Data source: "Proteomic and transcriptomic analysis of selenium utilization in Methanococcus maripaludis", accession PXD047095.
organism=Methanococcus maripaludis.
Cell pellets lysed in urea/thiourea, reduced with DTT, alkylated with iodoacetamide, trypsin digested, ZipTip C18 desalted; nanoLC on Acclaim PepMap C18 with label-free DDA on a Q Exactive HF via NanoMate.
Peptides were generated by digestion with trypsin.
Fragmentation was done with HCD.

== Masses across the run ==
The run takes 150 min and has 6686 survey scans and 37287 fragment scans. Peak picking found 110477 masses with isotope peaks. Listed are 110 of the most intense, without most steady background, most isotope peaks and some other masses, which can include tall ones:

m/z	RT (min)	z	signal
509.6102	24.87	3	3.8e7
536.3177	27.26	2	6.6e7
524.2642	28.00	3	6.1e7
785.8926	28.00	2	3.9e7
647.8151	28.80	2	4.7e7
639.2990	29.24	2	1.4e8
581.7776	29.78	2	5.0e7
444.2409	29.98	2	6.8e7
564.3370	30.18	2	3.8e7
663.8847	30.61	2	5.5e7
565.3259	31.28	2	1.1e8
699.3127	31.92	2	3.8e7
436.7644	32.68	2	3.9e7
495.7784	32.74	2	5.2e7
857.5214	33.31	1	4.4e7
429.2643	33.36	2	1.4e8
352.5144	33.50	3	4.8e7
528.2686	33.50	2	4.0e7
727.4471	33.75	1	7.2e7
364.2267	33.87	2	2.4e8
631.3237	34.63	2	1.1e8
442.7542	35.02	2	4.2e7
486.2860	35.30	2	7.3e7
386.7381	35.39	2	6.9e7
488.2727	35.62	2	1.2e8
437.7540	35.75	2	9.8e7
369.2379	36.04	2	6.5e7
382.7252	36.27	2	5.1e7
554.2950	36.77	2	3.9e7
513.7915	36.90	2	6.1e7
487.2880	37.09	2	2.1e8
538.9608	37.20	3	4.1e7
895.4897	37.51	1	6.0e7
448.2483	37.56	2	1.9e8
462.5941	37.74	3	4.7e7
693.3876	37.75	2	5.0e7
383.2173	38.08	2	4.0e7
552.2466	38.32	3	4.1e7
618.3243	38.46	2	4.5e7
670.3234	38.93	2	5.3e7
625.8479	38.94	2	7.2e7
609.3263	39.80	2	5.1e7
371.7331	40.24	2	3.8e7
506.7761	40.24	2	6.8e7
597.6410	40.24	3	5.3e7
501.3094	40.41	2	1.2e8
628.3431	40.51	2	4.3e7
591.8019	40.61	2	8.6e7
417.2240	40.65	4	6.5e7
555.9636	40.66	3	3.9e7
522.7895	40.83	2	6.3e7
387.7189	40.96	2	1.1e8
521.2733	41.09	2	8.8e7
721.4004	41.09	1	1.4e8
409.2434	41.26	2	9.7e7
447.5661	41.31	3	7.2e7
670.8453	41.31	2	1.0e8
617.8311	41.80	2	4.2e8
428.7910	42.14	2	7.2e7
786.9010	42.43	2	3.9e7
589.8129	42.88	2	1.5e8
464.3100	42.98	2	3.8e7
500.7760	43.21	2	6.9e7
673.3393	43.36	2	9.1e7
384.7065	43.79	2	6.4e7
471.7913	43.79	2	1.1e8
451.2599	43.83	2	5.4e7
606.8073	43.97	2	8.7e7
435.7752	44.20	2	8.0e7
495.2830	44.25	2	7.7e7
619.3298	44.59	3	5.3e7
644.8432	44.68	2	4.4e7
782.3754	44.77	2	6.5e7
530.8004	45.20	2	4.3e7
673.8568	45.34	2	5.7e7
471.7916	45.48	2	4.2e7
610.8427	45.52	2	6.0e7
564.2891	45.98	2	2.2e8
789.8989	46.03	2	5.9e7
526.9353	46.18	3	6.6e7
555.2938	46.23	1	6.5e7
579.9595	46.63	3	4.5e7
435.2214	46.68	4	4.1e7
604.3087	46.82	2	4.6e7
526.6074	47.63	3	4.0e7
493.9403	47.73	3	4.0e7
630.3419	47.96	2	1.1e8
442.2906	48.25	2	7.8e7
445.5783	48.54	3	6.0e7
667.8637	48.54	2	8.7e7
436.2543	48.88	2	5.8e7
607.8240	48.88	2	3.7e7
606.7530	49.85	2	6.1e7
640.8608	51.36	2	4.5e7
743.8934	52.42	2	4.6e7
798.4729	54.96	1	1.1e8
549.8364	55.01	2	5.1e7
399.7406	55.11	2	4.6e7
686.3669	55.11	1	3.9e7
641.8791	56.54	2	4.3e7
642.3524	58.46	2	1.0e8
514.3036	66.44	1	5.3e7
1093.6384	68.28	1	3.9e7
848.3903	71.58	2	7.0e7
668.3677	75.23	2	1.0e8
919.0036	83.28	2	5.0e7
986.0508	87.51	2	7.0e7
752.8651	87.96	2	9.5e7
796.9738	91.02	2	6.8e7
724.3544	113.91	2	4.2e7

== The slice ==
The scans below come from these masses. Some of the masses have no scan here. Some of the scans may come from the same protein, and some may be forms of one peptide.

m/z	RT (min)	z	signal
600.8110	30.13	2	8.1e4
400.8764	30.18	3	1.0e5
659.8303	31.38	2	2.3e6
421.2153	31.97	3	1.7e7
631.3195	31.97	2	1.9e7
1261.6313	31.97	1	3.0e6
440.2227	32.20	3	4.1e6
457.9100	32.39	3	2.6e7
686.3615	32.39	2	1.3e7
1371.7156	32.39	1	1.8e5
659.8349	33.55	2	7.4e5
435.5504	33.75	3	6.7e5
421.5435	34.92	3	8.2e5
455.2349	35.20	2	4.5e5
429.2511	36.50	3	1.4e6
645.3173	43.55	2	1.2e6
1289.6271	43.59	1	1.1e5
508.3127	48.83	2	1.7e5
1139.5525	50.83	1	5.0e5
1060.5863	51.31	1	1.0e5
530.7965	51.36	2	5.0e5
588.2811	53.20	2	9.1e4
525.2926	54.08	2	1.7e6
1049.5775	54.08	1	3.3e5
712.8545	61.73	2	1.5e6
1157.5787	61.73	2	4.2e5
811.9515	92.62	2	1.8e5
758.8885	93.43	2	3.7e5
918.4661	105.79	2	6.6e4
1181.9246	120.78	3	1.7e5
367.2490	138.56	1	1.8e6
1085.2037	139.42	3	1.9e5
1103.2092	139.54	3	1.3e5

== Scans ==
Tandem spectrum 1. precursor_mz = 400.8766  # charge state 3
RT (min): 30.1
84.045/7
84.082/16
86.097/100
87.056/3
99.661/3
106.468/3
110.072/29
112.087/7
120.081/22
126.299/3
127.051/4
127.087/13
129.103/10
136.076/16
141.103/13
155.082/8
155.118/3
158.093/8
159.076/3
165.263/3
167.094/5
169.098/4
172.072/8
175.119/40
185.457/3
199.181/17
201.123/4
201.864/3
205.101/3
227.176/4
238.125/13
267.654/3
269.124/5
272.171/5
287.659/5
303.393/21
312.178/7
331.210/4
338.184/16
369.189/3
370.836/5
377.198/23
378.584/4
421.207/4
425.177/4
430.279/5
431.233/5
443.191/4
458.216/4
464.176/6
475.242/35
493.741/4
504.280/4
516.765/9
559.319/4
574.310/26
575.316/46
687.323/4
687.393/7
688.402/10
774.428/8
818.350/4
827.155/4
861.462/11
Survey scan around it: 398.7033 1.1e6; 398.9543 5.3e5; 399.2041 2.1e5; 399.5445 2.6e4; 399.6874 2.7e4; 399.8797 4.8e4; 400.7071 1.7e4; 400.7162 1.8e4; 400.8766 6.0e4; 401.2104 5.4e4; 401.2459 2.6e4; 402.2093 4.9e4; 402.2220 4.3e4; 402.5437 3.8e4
Matched peaks:
86.097  immonium L/I
87.056  immonium N
110.072  immonium H
112.087  immonium R-NH3
127.087  internal PG-CO
136.076  immonium Y
141.103  a2
155.082  internal PG
158.093  y1-NH3
169.098  b2
172.072  internal GN
175.119  y1
201.123  internal SI
238.125  y3(2+)
269.124  internal PGN
287.659  y4(2+)
338.184  y2
377.198  y10(3+)
431.233  y7(2+)
443.191  internal PGNSS
458.216  y3-NH3
475.242  y3
516.765  y9(2+)
574.310  y4
687.393  y5
774.428  y6
861.462  y7
Putative IDs:
1) APGNSSIVHYR: 99%
From: Large ribosomal subunit protein eL34 (rpl34e, Q6LZK0)

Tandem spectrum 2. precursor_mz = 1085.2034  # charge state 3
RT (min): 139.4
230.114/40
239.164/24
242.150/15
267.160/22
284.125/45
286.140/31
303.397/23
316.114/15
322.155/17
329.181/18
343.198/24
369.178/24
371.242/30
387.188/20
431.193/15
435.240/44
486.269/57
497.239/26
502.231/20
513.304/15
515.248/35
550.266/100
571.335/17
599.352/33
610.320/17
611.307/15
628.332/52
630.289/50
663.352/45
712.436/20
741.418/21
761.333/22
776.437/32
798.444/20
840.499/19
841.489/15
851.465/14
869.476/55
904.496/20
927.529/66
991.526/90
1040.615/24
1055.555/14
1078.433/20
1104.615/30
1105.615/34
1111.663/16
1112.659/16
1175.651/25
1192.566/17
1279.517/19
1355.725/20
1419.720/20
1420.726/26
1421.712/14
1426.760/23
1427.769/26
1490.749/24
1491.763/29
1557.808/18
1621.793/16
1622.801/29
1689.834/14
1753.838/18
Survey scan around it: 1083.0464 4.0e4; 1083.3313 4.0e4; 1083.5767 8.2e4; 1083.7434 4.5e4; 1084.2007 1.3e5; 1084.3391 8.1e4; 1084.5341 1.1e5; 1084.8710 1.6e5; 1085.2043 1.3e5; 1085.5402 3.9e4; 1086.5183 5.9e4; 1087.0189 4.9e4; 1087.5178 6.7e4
Matched peaks:
230.114  internal TQ
242.150  internal QI
284.125  internal PAD
286.140  b3
316.114  internal ADE
322.155  y2
329.181  internal VTQ
343.198  internal TQI
369.178  b4-H2O
371.242  y3-CH4SO
387.188  b4
431.193  internal PADF
435.240  y3
486.269  y4-CH4SO
497.239  b5-H2O
502.231  internal PADFA
515.248  b5
550.266  y4
599.352  y5-CH4SO
610.320  b6-H2O
611.307  b6-NH3
628.332  b6
630.289  internal PADFAQ
663.352  y5
712.436  y6-CH4SO
741.418  b7
776.437  y6
798.444  b8
840.499  y7-CH4SO
851.465  b9-H2O
869.476  b9
904.496  y7
927.529  y8-CH4SO
991.526  y8
1040.615  y9-CH4SO
1104.615  y9
1105.615  y9 iso1
1175.651  y10
1355.725  y12-CH4SO
1419.720  y12
1420.726  y12 iso1
1426.760  y13-CH4SO
1427.769  y13-CH4SO iso1
1490.749  y13
1491.763  y13 iso1
1557.808  y14-CH4SO
1621.793  y14
1622.801  y14 iso1
Putative IDs:
1) DAVTQILGAPADFAQMMADEAISQILDLM[+15.9949]R picked at isotope +3: 98%
From: 5,10-methenyltetrahydromethanopterin hydrogenase (hmd, Q6M0Z1)

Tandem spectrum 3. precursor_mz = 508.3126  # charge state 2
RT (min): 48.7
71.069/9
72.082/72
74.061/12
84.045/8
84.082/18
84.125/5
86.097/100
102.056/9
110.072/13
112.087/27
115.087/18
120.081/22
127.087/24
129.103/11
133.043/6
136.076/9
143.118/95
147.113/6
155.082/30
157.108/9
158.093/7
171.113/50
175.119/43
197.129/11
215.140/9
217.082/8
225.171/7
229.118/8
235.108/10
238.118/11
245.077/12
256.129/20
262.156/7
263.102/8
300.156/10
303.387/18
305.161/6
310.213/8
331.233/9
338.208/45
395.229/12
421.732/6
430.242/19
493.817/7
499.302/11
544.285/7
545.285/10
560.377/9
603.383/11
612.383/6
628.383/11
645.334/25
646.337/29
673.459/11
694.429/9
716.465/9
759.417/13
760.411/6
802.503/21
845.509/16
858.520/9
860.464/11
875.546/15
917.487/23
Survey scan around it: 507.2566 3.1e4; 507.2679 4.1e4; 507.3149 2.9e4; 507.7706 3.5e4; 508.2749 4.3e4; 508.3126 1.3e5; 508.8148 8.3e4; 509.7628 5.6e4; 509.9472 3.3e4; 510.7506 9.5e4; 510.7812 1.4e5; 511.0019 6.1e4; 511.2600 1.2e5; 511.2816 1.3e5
Matched peaks:
72.082  immonium V
74.061  immonium T
84.045  immonium E-H2O
84.082  immonium K-NH3
86.097  immonium L/I
102.056  immonium E
129.103  y1-H2O
143.118  a2
147.113  y1
171.113  b2
300.156  b3
331.233  y3
395.229  b4-H2O
499.302  prec-H2O(2+)
603.383  y5
716.465  y6
845.509  y7
Putative IDs:
1) AVEITK[+43.0058]LAK: 60%
From: Large ribosomal subunit protein eL34 (rpl34e, Q6LZK0), if the peptide is right

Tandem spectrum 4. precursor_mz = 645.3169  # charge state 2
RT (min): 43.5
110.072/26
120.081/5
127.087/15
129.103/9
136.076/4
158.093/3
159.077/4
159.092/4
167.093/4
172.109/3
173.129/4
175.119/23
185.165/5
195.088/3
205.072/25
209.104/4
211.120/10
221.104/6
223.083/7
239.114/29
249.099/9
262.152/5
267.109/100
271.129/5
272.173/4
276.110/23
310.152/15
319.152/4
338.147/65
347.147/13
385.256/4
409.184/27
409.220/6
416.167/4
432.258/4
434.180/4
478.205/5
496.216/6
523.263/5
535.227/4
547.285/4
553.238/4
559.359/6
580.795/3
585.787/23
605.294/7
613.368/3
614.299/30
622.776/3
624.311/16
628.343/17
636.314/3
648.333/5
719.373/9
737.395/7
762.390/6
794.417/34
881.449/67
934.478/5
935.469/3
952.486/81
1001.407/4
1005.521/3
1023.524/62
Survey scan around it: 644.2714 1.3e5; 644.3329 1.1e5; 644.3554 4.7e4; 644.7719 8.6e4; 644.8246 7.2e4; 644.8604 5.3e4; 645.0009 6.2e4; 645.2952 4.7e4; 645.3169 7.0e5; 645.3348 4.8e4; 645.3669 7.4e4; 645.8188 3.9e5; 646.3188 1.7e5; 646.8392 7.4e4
Matched peaks:
110.072  immonium H
120.081  immonium F
158.093  y1-NH3
159.077  internal AS
175.119  y1
209.104  internal HA
239.114  a2
249.099  b2-H2O
262.152  y2
267.109  b2
310.152  a3
338.147  b3
409.184  b4
409.220  y3
478.205  b5-H2O
496.216  b5
523.263  y4
535.227  b6-H2O
553.238  b6
580.795  y11(2+)
624.311  y5
636.314  prec-H2O(2+)
737.395  y6
794.417  y7
881.449  y8
934.478  y9-H2O
952.486  y9
1005.521  y10-H2O
1023.524  y10
Putative IDs:
1) [+27.9949]-THAASGITNFSR: 90%
From: 5,10-methenyltetrahydromethanopterin hydrogenase (hmd, Q6M0Z1)

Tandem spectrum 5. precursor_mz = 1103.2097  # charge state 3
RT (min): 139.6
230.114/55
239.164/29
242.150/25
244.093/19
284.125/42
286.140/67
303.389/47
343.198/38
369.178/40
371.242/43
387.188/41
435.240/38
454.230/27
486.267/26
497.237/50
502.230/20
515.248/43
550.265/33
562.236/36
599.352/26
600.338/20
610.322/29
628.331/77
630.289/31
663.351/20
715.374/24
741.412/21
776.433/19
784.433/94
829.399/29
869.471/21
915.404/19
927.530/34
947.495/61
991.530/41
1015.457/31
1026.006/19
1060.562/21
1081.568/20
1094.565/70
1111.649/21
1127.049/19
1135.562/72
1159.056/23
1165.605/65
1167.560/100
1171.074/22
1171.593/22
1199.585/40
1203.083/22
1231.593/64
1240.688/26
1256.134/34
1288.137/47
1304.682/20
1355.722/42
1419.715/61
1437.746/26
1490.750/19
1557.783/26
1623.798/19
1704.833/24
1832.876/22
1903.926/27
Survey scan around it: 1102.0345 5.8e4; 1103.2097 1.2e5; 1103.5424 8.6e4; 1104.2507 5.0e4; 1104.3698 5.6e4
Matched peaks: -
Putative IDs: no peptide assigned

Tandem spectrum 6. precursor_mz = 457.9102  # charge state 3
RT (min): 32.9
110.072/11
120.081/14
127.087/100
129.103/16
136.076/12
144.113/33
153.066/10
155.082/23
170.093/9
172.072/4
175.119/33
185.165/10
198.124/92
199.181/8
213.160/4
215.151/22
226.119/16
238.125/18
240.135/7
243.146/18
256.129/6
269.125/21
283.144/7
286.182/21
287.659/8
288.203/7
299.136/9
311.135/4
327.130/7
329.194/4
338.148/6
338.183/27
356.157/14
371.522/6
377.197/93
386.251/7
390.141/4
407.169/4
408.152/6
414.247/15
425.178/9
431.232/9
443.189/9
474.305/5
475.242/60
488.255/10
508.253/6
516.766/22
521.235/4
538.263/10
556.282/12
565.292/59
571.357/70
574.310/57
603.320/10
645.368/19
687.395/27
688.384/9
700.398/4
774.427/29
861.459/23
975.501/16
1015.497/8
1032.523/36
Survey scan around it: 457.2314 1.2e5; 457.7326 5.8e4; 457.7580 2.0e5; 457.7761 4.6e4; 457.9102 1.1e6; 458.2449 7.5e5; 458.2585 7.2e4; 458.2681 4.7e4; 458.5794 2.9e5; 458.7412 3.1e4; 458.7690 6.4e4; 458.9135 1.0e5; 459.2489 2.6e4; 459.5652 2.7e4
Against scan 1, this peptide measures about 171.10 Da heavier. The peaks in common include scan 1's y4, y4(2+), y5, y6, y7, y7(2+), y9(2+) and y10(3+).
Matched peaks:
110.072  immonium H
127.087  internal PG-CO
136.076  immonium Y
144.113  a1
155.082  internal PG
172.072  internal GN
175.119  y1
185.165  internal IV-CO
213.160  internal IV
215.151  a2
226.119  b2-NH3
238.125  y3(2+)
243.146  b2
269.125  internal PGN
287.659  y4(2+)
338.183  y2
356.157  internal PGNS
377.197  y10(3+)
431.232  y7(2+)
443.189  internal PGNSS
475.242  y3
488.255  y8(2+)
508.253  y9-NH3(2+)
516.766  y9(2+)
556.282  y10-H2O(2+)
565.292  y10(2+)
574.310  y4
687.395  y5
774.427  y6
861.459  y7
975.501  y8
1015.497  y9-NH3
1032.523  y9
Putative IDs:
1) K[+43.0058]APGNSSIVHYR: 85%
From: Large ribosomal subunit protein eL34 (rpl34e, Q6LZK0)

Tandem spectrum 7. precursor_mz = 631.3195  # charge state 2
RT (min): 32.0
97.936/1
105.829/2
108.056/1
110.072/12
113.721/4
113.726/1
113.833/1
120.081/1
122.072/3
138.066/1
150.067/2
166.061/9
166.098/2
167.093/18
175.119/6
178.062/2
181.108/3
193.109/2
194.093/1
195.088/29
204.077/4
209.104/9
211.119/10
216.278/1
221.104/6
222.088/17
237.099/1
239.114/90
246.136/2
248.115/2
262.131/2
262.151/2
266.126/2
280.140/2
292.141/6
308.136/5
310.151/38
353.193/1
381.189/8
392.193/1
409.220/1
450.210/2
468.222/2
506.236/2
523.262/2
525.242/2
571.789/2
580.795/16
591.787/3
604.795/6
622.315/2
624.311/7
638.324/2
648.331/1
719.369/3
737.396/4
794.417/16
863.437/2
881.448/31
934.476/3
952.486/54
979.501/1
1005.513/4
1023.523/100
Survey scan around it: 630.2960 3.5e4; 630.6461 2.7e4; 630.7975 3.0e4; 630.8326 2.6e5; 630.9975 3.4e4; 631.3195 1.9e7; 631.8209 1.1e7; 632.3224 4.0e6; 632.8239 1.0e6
Against scan 4, the neutral mass is about 27.99 Da lighter. Shared peaks include scan 4's y4, y5, y6, y7, y8, y9, y10 and y11(2+). Moved by the same mass: that scan's b2 to 239.114, b3 to 310.151, b4 to 381.189, b5 to 468.222, b6 to 525.242.
Matched peaks:
110.072  immonium H
120.081  immonium F
175.119  y1
181.108  internal HA-CO
209.104  internal HA
211.119  a2
221.104  b2-H2O
239.114  b2
262.151  y2
280.140  internal HAA
292.141  b3-H2O
310.151  b3
353.193  a4
381.189  b4
392.193  y3-NH3
409.220  y3
450.210  b5-H2O
468.222  b5
506.236  y4-NH3
523.262  y4
525.242  b6
571.789  y11-H2O(2+)
580.795  y11(2+)
622.315  prec-H2O(2+)
624.311  y5
638.324  b7
737.396  y6
794.417  y7
863.437  y8-H2O
881.448  y8
934.476  y9-H2O
952.486  y9
1005.513  y10-H2O
1023.523  y10
Putative IDs:
1) THAASGITNFSR: 99%
From: 5,10-methenyltetrahydromethanopterin hydrogenase (hmd, Q6M0Z1)

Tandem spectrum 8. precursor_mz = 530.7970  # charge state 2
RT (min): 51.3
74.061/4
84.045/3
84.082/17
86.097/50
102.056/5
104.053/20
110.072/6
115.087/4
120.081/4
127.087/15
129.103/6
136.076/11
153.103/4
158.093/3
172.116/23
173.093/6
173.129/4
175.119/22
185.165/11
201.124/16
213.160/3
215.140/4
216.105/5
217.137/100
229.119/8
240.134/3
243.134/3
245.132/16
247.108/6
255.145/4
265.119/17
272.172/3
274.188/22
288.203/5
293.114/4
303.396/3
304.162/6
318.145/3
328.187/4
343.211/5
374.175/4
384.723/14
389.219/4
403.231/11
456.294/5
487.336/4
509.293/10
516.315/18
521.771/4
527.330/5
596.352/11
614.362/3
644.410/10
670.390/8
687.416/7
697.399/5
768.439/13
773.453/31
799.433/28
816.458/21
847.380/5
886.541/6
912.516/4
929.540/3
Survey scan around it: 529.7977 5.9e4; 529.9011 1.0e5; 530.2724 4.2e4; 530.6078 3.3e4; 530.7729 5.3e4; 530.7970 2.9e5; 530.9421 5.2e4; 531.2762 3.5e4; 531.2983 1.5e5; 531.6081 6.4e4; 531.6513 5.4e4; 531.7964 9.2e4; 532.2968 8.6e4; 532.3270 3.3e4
Matched peaks:
84.045  immonium E-H2O
86.097  immonium L/I
102.056  immonium E
104.053  immonium M
158.093  y1-NH3
175.119  y1
201.124  internal EV-CO
215.140  internal IE-CO
217.137  a2
229.119  internal EV
243.134  internal IE
245.132  b2
274.188  y2
374.175  b3
403.231  y3
516.315  y4
670.390  y5-NH3
687.416  y5
799.433  y6-NH3
816.458  y6
912.516  y7-NH3
929.540  y7
Putative IDs:
1) MIEK[+43.0058]LEVR: 90%
From: DNA-binding HxlR family transcriptional regulator (HNP96_001352, A0A7J9SBM7)

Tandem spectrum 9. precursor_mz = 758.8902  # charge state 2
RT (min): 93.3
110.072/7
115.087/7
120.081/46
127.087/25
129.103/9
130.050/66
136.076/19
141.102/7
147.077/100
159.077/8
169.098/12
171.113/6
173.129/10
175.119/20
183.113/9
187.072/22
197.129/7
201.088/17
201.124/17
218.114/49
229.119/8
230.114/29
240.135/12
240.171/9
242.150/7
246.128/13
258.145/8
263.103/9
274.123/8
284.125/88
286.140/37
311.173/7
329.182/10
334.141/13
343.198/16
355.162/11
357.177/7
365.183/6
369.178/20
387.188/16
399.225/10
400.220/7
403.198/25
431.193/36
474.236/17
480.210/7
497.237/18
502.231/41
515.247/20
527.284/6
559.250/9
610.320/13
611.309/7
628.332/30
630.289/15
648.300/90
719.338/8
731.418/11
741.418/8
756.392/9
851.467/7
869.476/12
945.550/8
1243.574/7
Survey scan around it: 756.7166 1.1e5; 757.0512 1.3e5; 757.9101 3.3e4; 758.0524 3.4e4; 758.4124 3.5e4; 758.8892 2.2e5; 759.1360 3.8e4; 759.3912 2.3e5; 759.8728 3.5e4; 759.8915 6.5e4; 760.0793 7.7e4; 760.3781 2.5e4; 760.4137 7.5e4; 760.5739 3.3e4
Matched peaks:
120.081  immonium F
130.050  y1-NH3
141.102  internal AP-CO
147.077  y1
159.077  a2
169.098  internal AP
171.113  internal AV
173.129  internal VT-CO
183.113  internal VT-H2O
187.072  b2
201.088  y2-NH3
201.124  internal VT
218.114  y2
230.114  internal TQ
240.135  internal APA
242.150  internal QI
258.145  a3
263.103  internal DF
284.125  internal PAD
286.140  b3
311.173  internal VTQ-H2O
329.182  internal VTQ
334.141  internal ADF
343.198  internal TQI
355.162  internal APAD
365.183  y3
369.178  b4-H2O
387.188  b4
400.220  internal AVTQ
431.193  internal PADF
480.210  y4
497.237  b5-H2O
502.231  internal PADFA
515.247  b5
610.320  b6-H2O
611.309  b6-NH3
628.332  b6
630.289  y6-H2O
648.300  y6
719.338  y7
741.418  b7
851.467  b9-H2O
869.476  b9
Putative IDs:
1) DAVTQILGAPADFAQ: 99%
From: 5,10-methenyltetrahydromethanopterin hydrogenase (hmd, Q6M0Z1)

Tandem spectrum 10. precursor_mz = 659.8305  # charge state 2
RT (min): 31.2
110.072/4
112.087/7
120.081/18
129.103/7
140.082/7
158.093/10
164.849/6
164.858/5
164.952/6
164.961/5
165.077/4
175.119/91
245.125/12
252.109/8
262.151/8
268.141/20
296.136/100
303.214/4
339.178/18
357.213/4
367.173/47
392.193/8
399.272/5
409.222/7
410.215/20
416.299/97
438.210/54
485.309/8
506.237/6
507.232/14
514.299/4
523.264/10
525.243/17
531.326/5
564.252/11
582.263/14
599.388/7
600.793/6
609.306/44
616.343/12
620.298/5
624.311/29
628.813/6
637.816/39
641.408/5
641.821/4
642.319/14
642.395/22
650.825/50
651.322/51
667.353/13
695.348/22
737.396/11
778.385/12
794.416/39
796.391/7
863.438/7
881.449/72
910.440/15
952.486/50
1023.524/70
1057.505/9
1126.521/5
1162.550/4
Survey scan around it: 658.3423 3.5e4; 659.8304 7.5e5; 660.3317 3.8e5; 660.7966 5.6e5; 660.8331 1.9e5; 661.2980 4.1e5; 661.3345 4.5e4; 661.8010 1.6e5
Matched peaks:
110.072  immonium H
112.087  immonium R-NH3
120.081  immonium F
158.093  y1-NH3
175.119  y1
245.125  y2-NH3
262.151  y2
268.141  a2
296.136  b2
339.178  a3
367.173  b3
392.193  y3-NH3
409.222  y3
410.215  a4
438.210  b4
506.237  y4-NH3
507.232  b5-H2O
523.264  y4
525.243  b5
564.252  b6-H2O
582.263  b6
600.793  y11-NH3(2+)
609.306  y11(2+)
624.311  y5
650.825  prec-H2O(2+)
651.322  prec-NH3(2+)
667.353  a7
695.348  b7
737.396  y6
778.385  b8-H2O
794.416  y7
796.391  b8
863.438  y8-H2O
881.449  y8
910.440  b9
952.486  y9
1023.524  y10
1057.505  b10
1126.521  b11-H2O
Putative IDs:
1) TH[+57.0215]AASGITNFSR: 45%
2) [+57.0215]-THAASGITNFSR: 30%
From: 5,10-methenyltetrahydromethanopterin hydrogenase (hmd, Q6M0Z1), if the peptide is right

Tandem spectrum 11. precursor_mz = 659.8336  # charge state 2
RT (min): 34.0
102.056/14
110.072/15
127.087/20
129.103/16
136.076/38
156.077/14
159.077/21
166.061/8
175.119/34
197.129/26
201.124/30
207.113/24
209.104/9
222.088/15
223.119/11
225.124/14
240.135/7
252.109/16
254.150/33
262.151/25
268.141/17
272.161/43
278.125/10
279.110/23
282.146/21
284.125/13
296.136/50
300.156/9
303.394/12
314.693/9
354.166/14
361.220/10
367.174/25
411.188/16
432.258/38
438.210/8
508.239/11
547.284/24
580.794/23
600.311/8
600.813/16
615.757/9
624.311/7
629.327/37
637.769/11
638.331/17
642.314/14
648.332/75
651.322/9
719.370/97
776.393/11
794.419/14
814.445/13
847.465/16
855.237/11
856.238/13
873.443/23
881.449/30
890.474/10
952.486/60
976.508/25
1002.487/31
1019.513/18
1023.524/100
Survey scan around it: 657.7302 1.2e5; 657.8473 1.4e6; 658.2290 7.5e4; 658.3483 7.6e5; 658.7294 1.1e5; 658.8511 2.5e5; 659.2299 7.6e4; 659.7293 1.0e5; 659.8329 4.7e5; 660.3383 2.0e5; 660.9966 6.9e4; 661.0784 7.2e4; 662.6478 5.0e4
Against scan 7, this peptide measures about 57.03 Da heavier. Recurring here: scan 7's y1, y2, y5, y7, y8, y9, y10 and y11(2+). Shifted by that mass: scan 7's b2 to 296.136, b3 to 367.174, b4 to 438.210.
Matched peaks:
110.072  immonium H
159.077  b1
175.119  y1
254.150  internal GIT-H2O
262.151  y2
268.141  a2
272.161  internal GIT
278.125  b2-H2O
296.136  b2
367.174  b3
438.210  b4
580.794  y11(2+)
624.311  y5
651.322  prec-NH3(2+)
794.419  y7
881.449  y8
952.486  y9
1023.524  y10
Putative IDs:
1) [+57.0215]-THAASGITNFSR: 60%
2) TH[+57.0215]AASGITNFSR: 25%
From: 5,10-methenyltetrahydromethanopterin hydrogenase (hmd, Q6M0Z1)

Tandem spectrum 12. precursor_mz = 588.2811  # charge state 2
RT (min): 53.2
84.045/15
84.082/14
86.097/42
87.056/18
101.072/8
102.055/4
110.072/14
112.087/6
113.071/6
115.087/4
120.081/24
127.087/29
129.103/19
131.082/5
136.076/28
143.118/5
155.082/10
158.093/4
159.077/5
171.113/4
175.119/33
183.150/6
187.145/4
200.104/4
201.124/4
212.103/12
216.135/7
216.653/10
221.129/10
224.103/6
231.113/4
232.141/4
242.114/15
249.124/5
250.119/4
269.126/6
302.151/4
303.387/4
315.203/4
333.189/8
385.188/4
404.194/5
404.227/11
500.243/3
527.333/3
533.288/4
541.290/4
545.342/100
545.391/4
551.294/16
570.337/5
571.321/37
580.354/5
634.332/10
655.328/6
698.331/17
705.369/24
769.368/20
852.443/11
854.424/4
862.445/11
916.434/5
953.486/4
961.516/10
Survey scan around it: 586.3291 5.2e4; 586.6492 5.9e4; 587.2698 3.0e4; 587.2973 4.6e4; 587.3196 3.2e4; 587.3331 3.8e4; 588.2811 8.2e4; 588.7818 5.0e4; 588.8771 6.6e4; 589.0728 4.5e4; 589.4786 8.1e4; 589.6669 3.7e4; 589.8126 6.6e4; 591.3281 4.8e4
Matched peaks:
112.087  immonium R-NH3
120.081  immonium F
131.082  a2
158.093  y1-NH3
159.077  b2
175.119  y1
232.141  y2
242.114  b3-H2O
333.189  y3
385.188  y7(2+)
404.227  y4
500.243  y9-H2O(2+)
533.288  y5-H2O
551.294  y5
634.332  y6-CH4SO
698.331  y6
705.369  y7-CH4SO
769.368  y7
852.443  y8-CH4SO
916.434  y8
953.486  y9-CH4SO
Putative IDs:
1) ASTFAM[+15.9949]FATGR: 99%
From: 1-deoxy-D-xylulose-5-phosphate synthase (dxs, A0A2L1CCQ2)

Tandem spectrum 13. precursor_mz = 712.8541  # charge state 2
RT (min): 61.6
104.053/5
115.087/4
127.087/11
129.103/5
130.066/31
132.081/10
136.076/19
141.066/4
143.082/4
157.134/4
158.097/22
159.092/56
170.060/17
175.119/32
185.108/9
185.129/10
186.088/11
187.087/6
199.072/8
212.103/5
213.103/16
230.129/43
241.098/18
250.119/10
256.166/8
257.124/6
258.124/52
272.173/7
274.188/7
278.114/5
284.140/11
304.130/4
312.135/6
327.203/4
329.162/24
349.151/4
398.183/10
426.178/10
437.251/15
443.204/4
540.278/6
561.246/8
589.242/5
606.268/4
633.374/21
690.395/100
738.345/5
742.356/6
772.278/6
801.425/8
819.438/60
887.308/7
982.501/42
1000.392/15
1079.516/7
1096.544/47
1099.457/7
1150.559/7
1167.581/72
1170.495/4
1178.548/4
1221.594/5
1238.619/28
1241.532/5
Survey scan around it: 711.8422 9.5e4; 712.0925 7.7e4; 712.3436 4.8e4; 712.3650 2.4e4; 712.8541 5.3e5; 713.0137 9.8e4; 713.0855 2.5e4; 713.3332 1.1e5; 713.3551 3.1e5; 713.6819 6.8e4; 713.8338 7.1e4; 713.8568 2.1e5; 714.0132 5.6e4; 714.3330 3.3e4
Matched peaks:
115.087  internal AA-CO
136.076  immonium Y
143.082  internal AA
159.092  immonium W
175.119  y1
186.088  internal AN
230.129  a2
250.119  internal NY-CO
257.124  internal AAN
258.124  b2
274.188  y2
278.114  internal NY
329.162  b3
349.151  internal ANY
426.178  b4-NH3
437.251  y3
443.204  b4
589.242  b5-NH3
606.268  b5
633.374  y5
690.395  y6
801.425  y7-H2O
819.438  y7
982.501  y8
1079.516  y9-NH3
1096.544  y9
1150.559  y10-NH3
1167.581  y10
1221.594  y11-NH3
1238.619  y11
Putative IDs:
1) WAANYEGPVYVR: 99%
From: 1-deoxy-D-xylulose-5-phosphate synthase (dxs, A0A2L1CCQ2)

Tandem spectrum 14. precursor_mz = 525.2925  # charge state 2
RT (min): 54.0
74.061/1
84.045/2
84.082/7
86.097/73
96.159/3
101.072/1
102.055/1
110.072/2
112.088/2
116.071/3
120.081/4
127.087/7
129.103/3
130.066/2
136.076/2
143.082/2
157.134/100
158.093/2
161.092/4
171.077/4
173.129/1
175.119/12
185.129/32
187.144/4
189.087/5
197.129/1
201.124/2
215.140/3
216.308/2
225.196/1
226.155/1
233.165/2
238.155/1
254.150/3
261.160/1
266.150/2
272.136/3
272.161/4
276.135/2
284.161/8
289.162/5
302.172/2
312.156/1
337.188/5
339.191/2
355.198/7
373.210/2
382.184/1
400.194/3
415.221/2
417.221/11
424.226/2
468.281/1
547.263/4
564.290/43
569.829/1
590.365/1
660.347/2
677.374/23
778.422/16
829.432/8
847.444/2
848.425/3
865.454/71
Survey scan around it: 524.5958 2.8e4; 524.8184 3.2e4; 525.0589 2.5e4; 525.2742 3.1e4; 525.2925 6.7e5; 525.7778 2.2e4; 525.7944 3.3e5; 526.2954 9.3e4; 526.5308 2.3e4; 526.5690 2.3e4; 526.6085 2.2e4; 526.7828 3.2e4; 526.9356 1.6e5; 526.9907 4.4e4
Matched peaks:
74.061  immonium T
84.045  immonium Q-NH3
86.097  immonium L/I
101.072  immonium Q
112.088  immonium R-NH3
120.081  immonium F
157.134  a2
158.093  y1-NH3
161.092  internal ST-CO
171.077  internal ST-H2O
173.129  internal IS-CO
175.119  y1
185.129  b2
187.144  internal TL-CO
189.087  internal ST
197.129  internal TL-H2O
201.124  internal IS
215.140  internal TL
233.165  internal LF-CO
254.150  b3-H2O
261.160  internal LF
272.136  y2-NH3
272.161  b3
276.135  internal FQ
284.161  internal IST-H2O
289.162  y2
302.172  internal IST
339.191  y5(2+)
355.198  b4-H2O
373.210  b4
400.194  y3-NH3
417.221  y3
424.226  y7-H2O(2+)
468.281  b5-H2O
547.263  y4-NH3
564.290  y4
660.347  y5-NH3
677.374  y5
778.422  y6
847.444  y7-H2O
848.425  y7-NH3
865.454  y7
Putative IDs:
1) AISTLFQNR: 99%
From: DNA-binding HxlR family transcriptional regulator (HNP96_001352, A0A7J9SBM7)

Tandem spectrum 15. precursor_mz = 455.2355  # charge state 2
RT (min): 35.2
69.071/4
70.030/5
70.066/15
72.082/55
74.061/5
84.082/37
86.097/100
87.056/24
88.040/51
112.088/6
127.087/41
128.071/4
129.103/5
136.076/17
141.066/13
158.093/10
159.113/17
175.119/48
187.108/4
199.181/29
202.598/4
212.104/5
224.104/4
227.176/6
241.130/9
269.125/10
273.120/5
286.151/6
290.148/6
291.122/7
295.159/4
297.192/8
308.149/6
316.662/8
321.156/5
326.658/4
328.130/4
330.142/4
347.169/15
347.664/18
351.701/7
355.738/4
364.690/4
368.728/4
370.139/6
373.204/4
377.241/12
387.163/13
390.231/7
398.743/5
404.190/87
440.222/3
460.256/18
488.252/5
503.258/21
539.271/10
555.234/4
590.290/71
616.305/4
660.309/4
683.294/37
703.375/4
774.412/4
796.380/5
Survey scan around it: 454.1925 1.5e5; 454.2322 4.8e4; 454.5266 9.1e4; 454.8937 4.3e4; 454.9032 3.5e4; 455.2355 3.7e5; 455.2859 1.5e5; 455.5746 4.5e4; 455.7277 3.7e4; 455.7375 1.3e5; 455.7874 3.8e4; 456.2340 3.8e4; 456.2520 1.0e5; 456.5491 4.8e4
Matched peaks:
86.097  immonium L/I
112.088  immonium R-NH3
136.076  immonium Y
158.093  y1-NH3
175.119  y1
199.181  a2
227.176  b2
321.156  y2-NH3
555.234  y4
683.294  y6
796.380  y7
Putative IDs:
1) ILGAGC[+57.0215]YR: 60%
From: 5,10-methenyltetrahydromethanopterin hydrogenase (hmd, Q6M0Z1), if the peptide is right

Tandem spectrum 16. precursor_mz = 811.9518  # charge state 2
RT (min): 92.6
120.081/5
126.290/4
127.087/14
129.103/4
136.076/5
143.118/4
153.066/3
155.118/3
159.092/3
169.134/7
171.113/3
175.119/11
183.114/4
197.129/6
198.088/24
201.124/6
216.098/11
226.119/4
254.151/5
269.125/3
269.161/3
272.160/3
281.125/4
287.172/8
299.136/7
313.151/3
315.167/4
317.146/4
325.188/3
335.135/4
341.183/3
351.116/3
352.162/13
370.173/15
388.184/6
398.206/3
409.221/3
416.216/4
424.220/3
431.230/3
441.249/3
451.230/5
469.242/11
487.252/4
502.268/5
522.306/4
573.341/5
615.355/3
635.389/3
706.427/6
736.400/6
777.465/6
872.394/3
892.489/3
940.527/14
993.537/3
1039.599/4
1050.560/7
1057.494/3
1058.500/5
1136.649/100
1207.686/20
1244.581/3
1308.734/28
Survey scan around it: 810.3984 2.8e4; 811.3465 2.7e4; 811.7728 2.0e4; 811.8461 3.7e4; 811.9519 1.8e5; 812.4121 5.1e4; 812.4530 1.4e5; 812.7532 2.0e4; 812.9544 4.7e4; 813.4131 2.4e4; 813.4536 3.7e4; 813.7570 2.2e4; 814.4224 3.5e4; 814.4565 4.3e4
Matched peaks:
136.076  immonium Y
143.118  internal AV-CO
169.134  internal PV-CO
171.113  internal AV
175.119  y1
183.114  internal VT-H2O
197.129  internal PV
198.088  b3-H2O
201.124  internal VT
216.098  b3
254.151  internal AVT-H2O
272.160  internal AVT
287.172  a4
315.167  b4
398.206  b5-H2O
409.221  y3
416.216  b5
431.230  internal APVY
469.242  b6-H2O
487.252  b6
502.268  internal PVYAA
522.306  y4
615.355  internal PVYAAI
635.389  y5
706.427  y6
777.465  y7
940.527  y8
1039.599  y9
1136.649  y10
1207.686  y11
1308.734  y12
Putative IDs:
1) GSAVTAPVYAAILAYR: 99%
From: 5,10-methenyltetrahydromethanopterin hydrogenase (hmd, Q6M0Z1)

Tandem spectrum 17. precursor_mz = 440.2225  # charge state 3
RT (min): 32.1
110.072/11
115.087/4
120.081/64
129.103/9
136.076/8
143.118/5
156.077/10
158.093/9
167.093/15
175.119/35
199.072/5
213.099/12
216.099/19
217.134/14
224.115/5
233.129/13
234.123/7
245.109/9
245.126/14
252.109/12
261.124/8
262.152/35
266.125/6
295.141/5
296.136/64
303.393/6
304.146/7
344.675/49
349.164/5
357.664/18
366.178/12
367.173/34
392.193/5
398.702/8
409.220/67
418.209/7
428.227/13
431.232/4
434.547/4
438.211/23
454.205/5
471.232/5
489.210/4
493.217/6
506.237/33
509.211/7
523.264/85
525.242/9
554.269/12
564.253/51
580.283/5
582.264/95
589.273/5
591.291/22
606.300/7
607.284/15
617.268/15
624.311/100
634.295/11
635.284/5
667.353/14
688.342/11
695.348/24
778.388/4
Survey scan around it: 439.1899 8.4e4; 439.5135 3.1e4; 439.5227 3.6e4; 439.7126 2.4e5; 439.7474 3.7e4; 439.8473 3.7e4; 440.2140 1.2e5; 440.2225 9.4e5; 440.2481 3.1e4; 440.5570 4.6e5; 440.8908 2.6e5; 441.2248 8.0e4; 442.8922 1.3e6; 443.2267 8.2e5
Against scan 7, this peptide measures about 57.02 Da heavier. The peaks in common include that scan's y1, y2, y3, y4 and y5. Shifted by that mass: that scan's b2 to 296.136, b3 to 367.173, b4 to 438.211, b5 to 525.242, b6 to 582.264.
Matched peaks:
110.072  immonium H
120.081  immonium F
158.093  y1-NH3
175.119  y1
216.099  internal TN
245.126  y2-NH3
262.152  y2
266.125  internal H[+57.0215]A
296.136  b2
304.146  y5-NH3(2+)
349.164  b3-H2O
367.173  b3
392.193  y3-NH3
398.702  b8(2+)
409.220  y3
434.547  prec-NH3(3+)
438.211  b4
506.237  y4-NH3
523.264  y4
525.242  b5
554.269  a6
564.253  b6-H2O
582.264  b6
606.300  y5-H2O
607.284  y5-NH3
624.311  y5
667.353  a7
695.348  b7
778.388  b8-H2O
Putative IDs:
1) TH[+57.0215]AASGITNFSR: 55%
2) [+57.0215]-THAASGITNFSR: 20%
From: 5,10-methenyltetrahydromethanopterin hydrogenase (hmd, Q6M0Z1), if the peptide is right

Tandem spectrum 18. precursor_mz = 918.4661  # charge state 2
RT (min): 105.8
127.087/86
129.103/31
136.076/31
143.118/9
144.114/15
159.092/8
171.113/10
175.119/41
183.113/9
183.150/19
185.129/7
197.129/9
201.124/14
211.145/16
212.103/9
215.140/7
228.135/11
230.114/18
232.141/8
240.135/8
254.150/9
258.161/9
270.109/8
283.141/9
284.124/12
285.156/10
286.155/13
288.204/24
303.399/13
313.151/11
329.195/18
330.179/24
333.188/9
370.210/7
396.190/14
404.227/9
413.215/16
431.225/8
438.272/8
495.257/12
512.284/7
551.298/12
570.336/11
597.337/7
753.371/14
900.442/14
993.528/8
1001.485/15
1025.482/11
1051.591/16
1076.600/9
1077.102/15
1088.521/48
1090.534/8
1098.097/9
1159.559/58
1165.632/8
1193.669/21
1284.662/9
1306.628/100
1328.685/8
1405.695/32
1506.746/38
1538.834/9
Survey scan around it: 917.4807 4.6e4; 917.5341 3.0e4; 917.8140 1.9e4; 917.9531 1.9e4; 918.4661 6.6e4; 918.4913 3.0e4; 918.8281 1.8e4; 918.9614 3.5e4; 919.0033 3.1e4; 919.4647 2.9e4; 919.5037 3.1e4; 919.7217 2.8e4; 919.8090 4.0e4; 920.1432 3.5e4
Relative to scan 12, the neutral mass is about 660.37 Da heavier. Recurring here: that scan's y1, y2, y3, y4 and y5.
Matched peaks:
175.119  y1
183.113  internal TV-H2O
201.124  internal TV
212.103  internal ATG-H2O
230.114  internal ATG
232.141  y2
313.151  b3-NH3
330.179  b3
333.188  y3
404.227  y4
413.215  b4-H2O
431.225  b4
512.284  b5-H2O
551.298  y5
753.371  y7
900.442  y8
1001.485  y9
1088.521  y10
1159.559  y11
1306.628  y12
1405.695  y13
1506.746  y14
Putative IDs:
1) TGK[+43.0058]TVFASTFAMFATGR: 75%
2) [+43.0058]-TGKTVFASTFAMFATGR: 10%
From: 1-deoxy-D-xylulose-5-phosphate synthase (dxs, A0A2L1CCQ2)

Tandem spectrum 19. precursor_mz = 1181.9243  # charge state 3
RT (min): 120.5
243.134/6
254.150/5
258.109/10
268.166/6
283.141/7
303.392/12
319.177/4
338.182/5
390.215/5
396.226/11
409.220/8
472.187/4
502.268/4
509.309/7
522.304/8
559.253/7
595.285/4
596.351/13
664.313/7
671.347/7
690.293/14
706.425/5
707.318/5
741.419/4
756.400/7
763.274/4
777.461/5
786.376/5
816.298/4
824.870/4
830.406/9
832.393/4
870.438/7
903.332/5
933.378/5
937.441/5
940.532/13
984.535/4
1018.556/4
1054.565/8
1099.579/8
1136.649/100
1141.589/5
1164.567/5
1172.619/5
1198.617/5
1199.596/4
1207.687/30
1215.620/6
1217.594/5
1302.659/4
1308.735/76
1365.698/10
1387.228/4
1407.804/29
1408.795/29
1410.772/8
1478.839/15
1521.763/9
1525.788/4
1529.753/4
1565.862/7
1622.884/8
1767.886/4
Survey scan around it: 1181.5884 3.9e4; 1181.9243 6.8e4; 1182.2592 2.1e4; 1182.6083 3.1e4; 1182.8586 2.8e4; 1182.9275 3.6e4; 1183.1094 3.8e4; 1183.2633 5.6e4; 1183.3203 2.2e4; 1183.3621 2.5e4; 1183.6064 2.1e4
Matched peaks: -
Putative IDs: no reliable match

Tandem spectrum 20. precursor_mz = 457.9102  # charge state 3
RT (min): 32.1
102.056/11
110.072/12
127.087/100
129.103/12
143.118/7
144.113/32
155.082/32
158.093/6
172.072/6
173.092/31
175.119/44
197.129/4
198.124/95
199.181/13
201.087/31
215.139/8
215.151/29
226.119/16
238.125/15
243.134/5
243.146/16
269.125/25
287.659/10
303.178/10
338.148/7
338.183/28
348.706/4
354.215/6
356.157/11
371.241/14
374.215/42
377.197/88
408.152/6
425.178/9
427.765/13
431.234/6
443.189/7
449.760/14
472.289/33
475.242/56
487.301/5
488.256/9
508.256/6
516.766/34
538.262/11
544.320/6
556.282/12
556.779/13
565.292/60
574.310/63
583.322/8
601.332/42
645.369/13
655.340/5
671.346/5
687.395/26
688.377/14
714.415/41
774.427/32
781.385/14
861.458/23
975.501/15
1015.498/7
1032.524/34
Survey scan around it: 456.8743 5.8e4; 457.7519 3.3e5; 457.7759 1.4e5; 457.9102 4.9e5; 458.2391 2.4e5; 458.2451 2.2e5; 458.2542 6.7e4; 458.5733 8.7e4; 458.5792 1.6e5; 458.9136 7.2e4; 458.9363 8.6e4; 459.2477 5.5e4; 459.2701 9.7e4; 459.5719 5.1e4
The same precursor as scan 6. Recurring here: scan 6's y7, y7(2+), y8, y8(2+), y9, y9(2+), y10(2+) and y10(3+).
Matched peaks:
110.072  immonium H
127.087  internal PG-CO
144.113  a1
155.082  internal PG
158.093  y1-NH3
172.072  internal GN
175.119  y1
215.151  a2
226.119  b2-NH3
238.125  y3(2+)
243.146  b2
269.125  internal PGN
287.659  y4(2+)
338.183  y2
356.157  internal PGNS
377.197  y10(3+)
431.234  y7(2+)
443.189  internal PGNSS
475.242  y3
488.256  y8(2+)
508.256  y9-NH3(2+)
516.766  y9(2+)
556.282  y10-H2O(2+)
556.779  y10-NH3(2+)
565.292  y10(2+)
574.310  y4
687.395  y5
774.427  y6
781.385  b8-NH3
861.458  y7
975.501  y8
1015.498  y9-NH3
1032.524  y9
Putative IDs:
1) K[+43.0058]APGNSSIVHYR: 75%
2) [+43.0058]-KAPGNSSIVHYR: 15%
From: Large ribosomal subunit protein eL34 (rpl34e, Q6LZK0)

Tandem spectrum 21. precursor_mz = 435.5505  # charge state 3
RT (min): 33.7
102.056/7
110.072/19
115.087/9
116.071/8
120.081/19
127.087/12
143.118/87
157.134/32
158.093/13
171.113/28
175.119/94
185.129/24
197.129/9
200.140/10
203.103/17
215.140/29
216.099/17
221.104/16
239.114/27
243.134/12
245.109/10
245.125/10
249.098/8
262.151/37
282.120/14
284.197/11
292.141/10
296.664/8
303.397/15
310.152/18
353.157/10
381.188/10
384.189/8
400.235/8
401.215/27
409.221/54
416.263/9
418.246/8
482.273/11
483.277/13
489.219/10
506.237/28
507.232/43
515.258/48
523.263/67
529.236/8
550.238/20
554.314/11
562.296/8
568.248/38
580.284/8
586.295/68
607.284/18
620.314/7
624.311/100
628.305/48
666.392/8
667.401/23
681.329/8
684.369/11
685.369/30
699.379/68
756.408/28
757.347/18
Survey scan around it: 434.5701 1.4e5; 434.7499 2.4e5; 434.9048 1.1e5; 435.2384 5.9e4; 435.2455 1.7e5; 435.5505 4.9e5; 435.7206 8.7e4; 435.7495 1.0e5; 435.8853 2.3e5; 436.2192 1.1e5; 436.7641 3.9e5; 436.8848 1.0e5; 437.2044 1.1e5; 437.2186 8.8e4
Matched peaks: -
Putative IDs: unidentified

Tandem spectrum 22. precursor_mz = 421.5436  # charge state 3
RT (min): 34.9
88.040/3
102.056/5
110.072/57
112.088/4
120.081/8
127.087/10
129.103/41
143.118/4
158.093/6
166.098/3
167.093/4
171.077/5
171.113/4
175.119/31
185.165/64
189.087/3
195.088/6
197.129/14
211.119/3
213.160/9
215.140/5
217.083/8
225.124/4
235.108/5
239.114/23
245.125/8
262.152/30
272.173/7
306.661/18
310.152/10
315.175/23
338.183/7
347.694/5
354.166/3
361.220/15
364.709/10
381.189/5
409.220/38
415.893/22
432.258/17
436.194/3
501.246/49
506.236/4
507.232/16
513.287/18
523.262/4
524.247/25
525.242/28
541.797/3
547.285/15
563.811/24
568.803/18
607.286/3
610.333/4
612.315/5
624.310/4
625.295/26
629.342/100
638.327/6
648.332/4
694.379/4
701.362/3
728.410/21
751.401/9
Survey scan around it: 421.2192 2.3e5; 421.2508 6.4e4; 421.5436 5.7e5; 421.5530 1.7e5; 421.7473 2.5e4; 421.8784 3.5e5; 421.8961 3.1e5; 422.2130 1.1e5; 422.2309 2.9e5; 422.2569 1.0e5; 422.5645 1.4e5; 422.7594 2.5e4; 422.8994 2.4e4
Relative to scan 7, this peptide measures about 0.98 Da heavier. The peaks in common include scan 7's b2, b3, b4, b6, b7, y1, y2 and y3. Moved by the same mass: that scan's y4 to 524.247, y5 to 625.295.
Matched peaks:
110.072  immonium H
112.088  immonium R-NH3
120.081  immonium F
158.093  y1-NH3
175.119  y1
211.119  a2
239.114  b2
245.125  y2-NH3
262.152  y2
310.152  b3
381.189  b4
409.220  y3
506.236  y4-H2O
507.232  b6-H2O
524.247  y4
525.242  b6
607.286  y5-H2O
610.333  a7
625.295  y5
638.327  b7
Putative IDs:
1) THAASGITN[+0.9840]FSR: 99%
From: 5,10-methenyltetrahydromethanopterin hydrogenase (hmd, Q6M0Z1)

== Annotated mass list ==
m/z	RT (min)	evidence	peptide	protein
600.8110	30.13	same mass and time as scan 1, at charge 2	APGNSSIVHYR	rpl34e
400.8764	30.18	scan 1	APGNSSIVHYR	rpl34e
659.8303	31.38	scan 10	TH[+57.0215]AASGITNFSR (only a guess)	hmd, if the peptide is right
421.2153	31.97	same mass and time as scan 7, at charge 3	THAASGITNFSR	hmd
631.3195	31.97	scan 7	THAASGITNFSR	hmd
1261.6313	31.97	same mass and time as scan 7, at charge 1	THAASGITNFSR	hmd
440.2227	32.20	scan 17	TH[+57.0215]AASGITNFSR (uncertain)	hmd, if the peptide is right
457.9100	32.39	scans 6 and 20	K[+43.0058]APGNSSIVHYR	rpl34e
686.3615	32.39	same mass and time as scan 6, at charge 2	K[+43.0058]APGNSSIVHYR	rpl34e
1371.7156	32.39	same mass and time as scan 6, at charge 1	K[+43.0058]APGNSSIVHYR	rpl34e
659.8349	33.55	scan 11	[+57.0215]-THAASGITNFSR (site uncertain)	hmd
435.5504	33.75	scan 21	not assigned	-
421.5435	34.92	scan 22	THAASGITN[+0.9840]FSR	hmd
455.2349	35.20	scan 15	ILGAGC[+57.0215]YR (uncertain)	hmd, if the peptide is right
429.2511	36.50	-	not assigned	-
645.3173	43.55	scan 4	[+27.9949]-THAASGITNFSR	hmd
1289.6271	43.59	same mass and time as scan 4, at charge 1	[+27.9949]-THAASGITNFSR	hmd
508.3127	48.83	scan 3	AVEITK[+43.0058]LAK (uncertain)	rpl34e, if the peptide is right
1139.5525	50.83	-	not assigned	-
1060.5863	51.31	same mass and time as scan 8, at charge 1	MIEK[+43.0058]LEVR	DNA-binding HxlR family transcriptional regulator (A0A7J9SBM7)
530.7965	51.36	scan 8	MIEK[+43.0058]LEVR	DNA-binding HxlR family transcriptional regulator (A0A7J9SBM7)
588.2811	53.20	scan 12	ASTFAM[+15.9949]FATGR	dxs
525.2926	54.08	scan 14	AISTLFQNR	DNA-binding HxlR family transcriptional regulator (A0A7J9SBM7)
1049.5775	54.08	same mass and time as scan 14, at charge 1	AISTLFQNR	DNA-binding HxlR family transcriptional regulator (A0A7J9SBM7)
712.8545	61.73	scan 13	WAANYEGPVYVR	dxs
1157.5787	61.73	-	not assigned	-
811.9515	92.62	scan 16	GSAVTAPVYAAILAYR	hmd
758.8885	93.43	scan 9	DAVTQILGAPADFAQ	hmd
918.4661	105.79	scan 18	TGK[+43.0058]TVFASTFAMFATGR (site uncertain)	dxs
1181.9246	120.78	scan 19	not assigned	-
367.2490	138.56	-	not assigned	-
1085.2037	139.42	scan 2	DAVTQILGAPADFAQMMADEAISQILDLM[+15.9949]R picked at isotope +3	hmd
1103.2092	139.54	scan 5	not assigned	-

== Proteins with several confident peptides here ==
- Scans 1, 6 and 20: 2 peptides of Large ribosomal subunit protein eL34 (rpl34e, Q6LZK0). These scans cover residues 17-28 of its 89 residues. Scan 3 may belong here too.
- Scans 2, 4, 7, 9, 11, 16 and 22: 4 peptides of 5,10-methenyltetrahydromethanopterin hydrogenase (hmd, Q6M0Z1). These scans cover residues 13-24 and 253-298 of its 354 residues. Scans 10, 15 and 17 may belong here too.
- Scans 8 and 14: 2 peptides of DNA-binding HxlR family transcriptional regulator (HNP96_001352, A0A7J9SBM7). These scans cover residues 48-64 of its 131 residues.
- Scans 12, 13 and 18: 3 peptides of 1-deoxy-D-xylulose-5-phosphate synthase (dxs, A0A2L1CCQ2). These scans cover residues 70-86 and 152-163 of its 312 residues.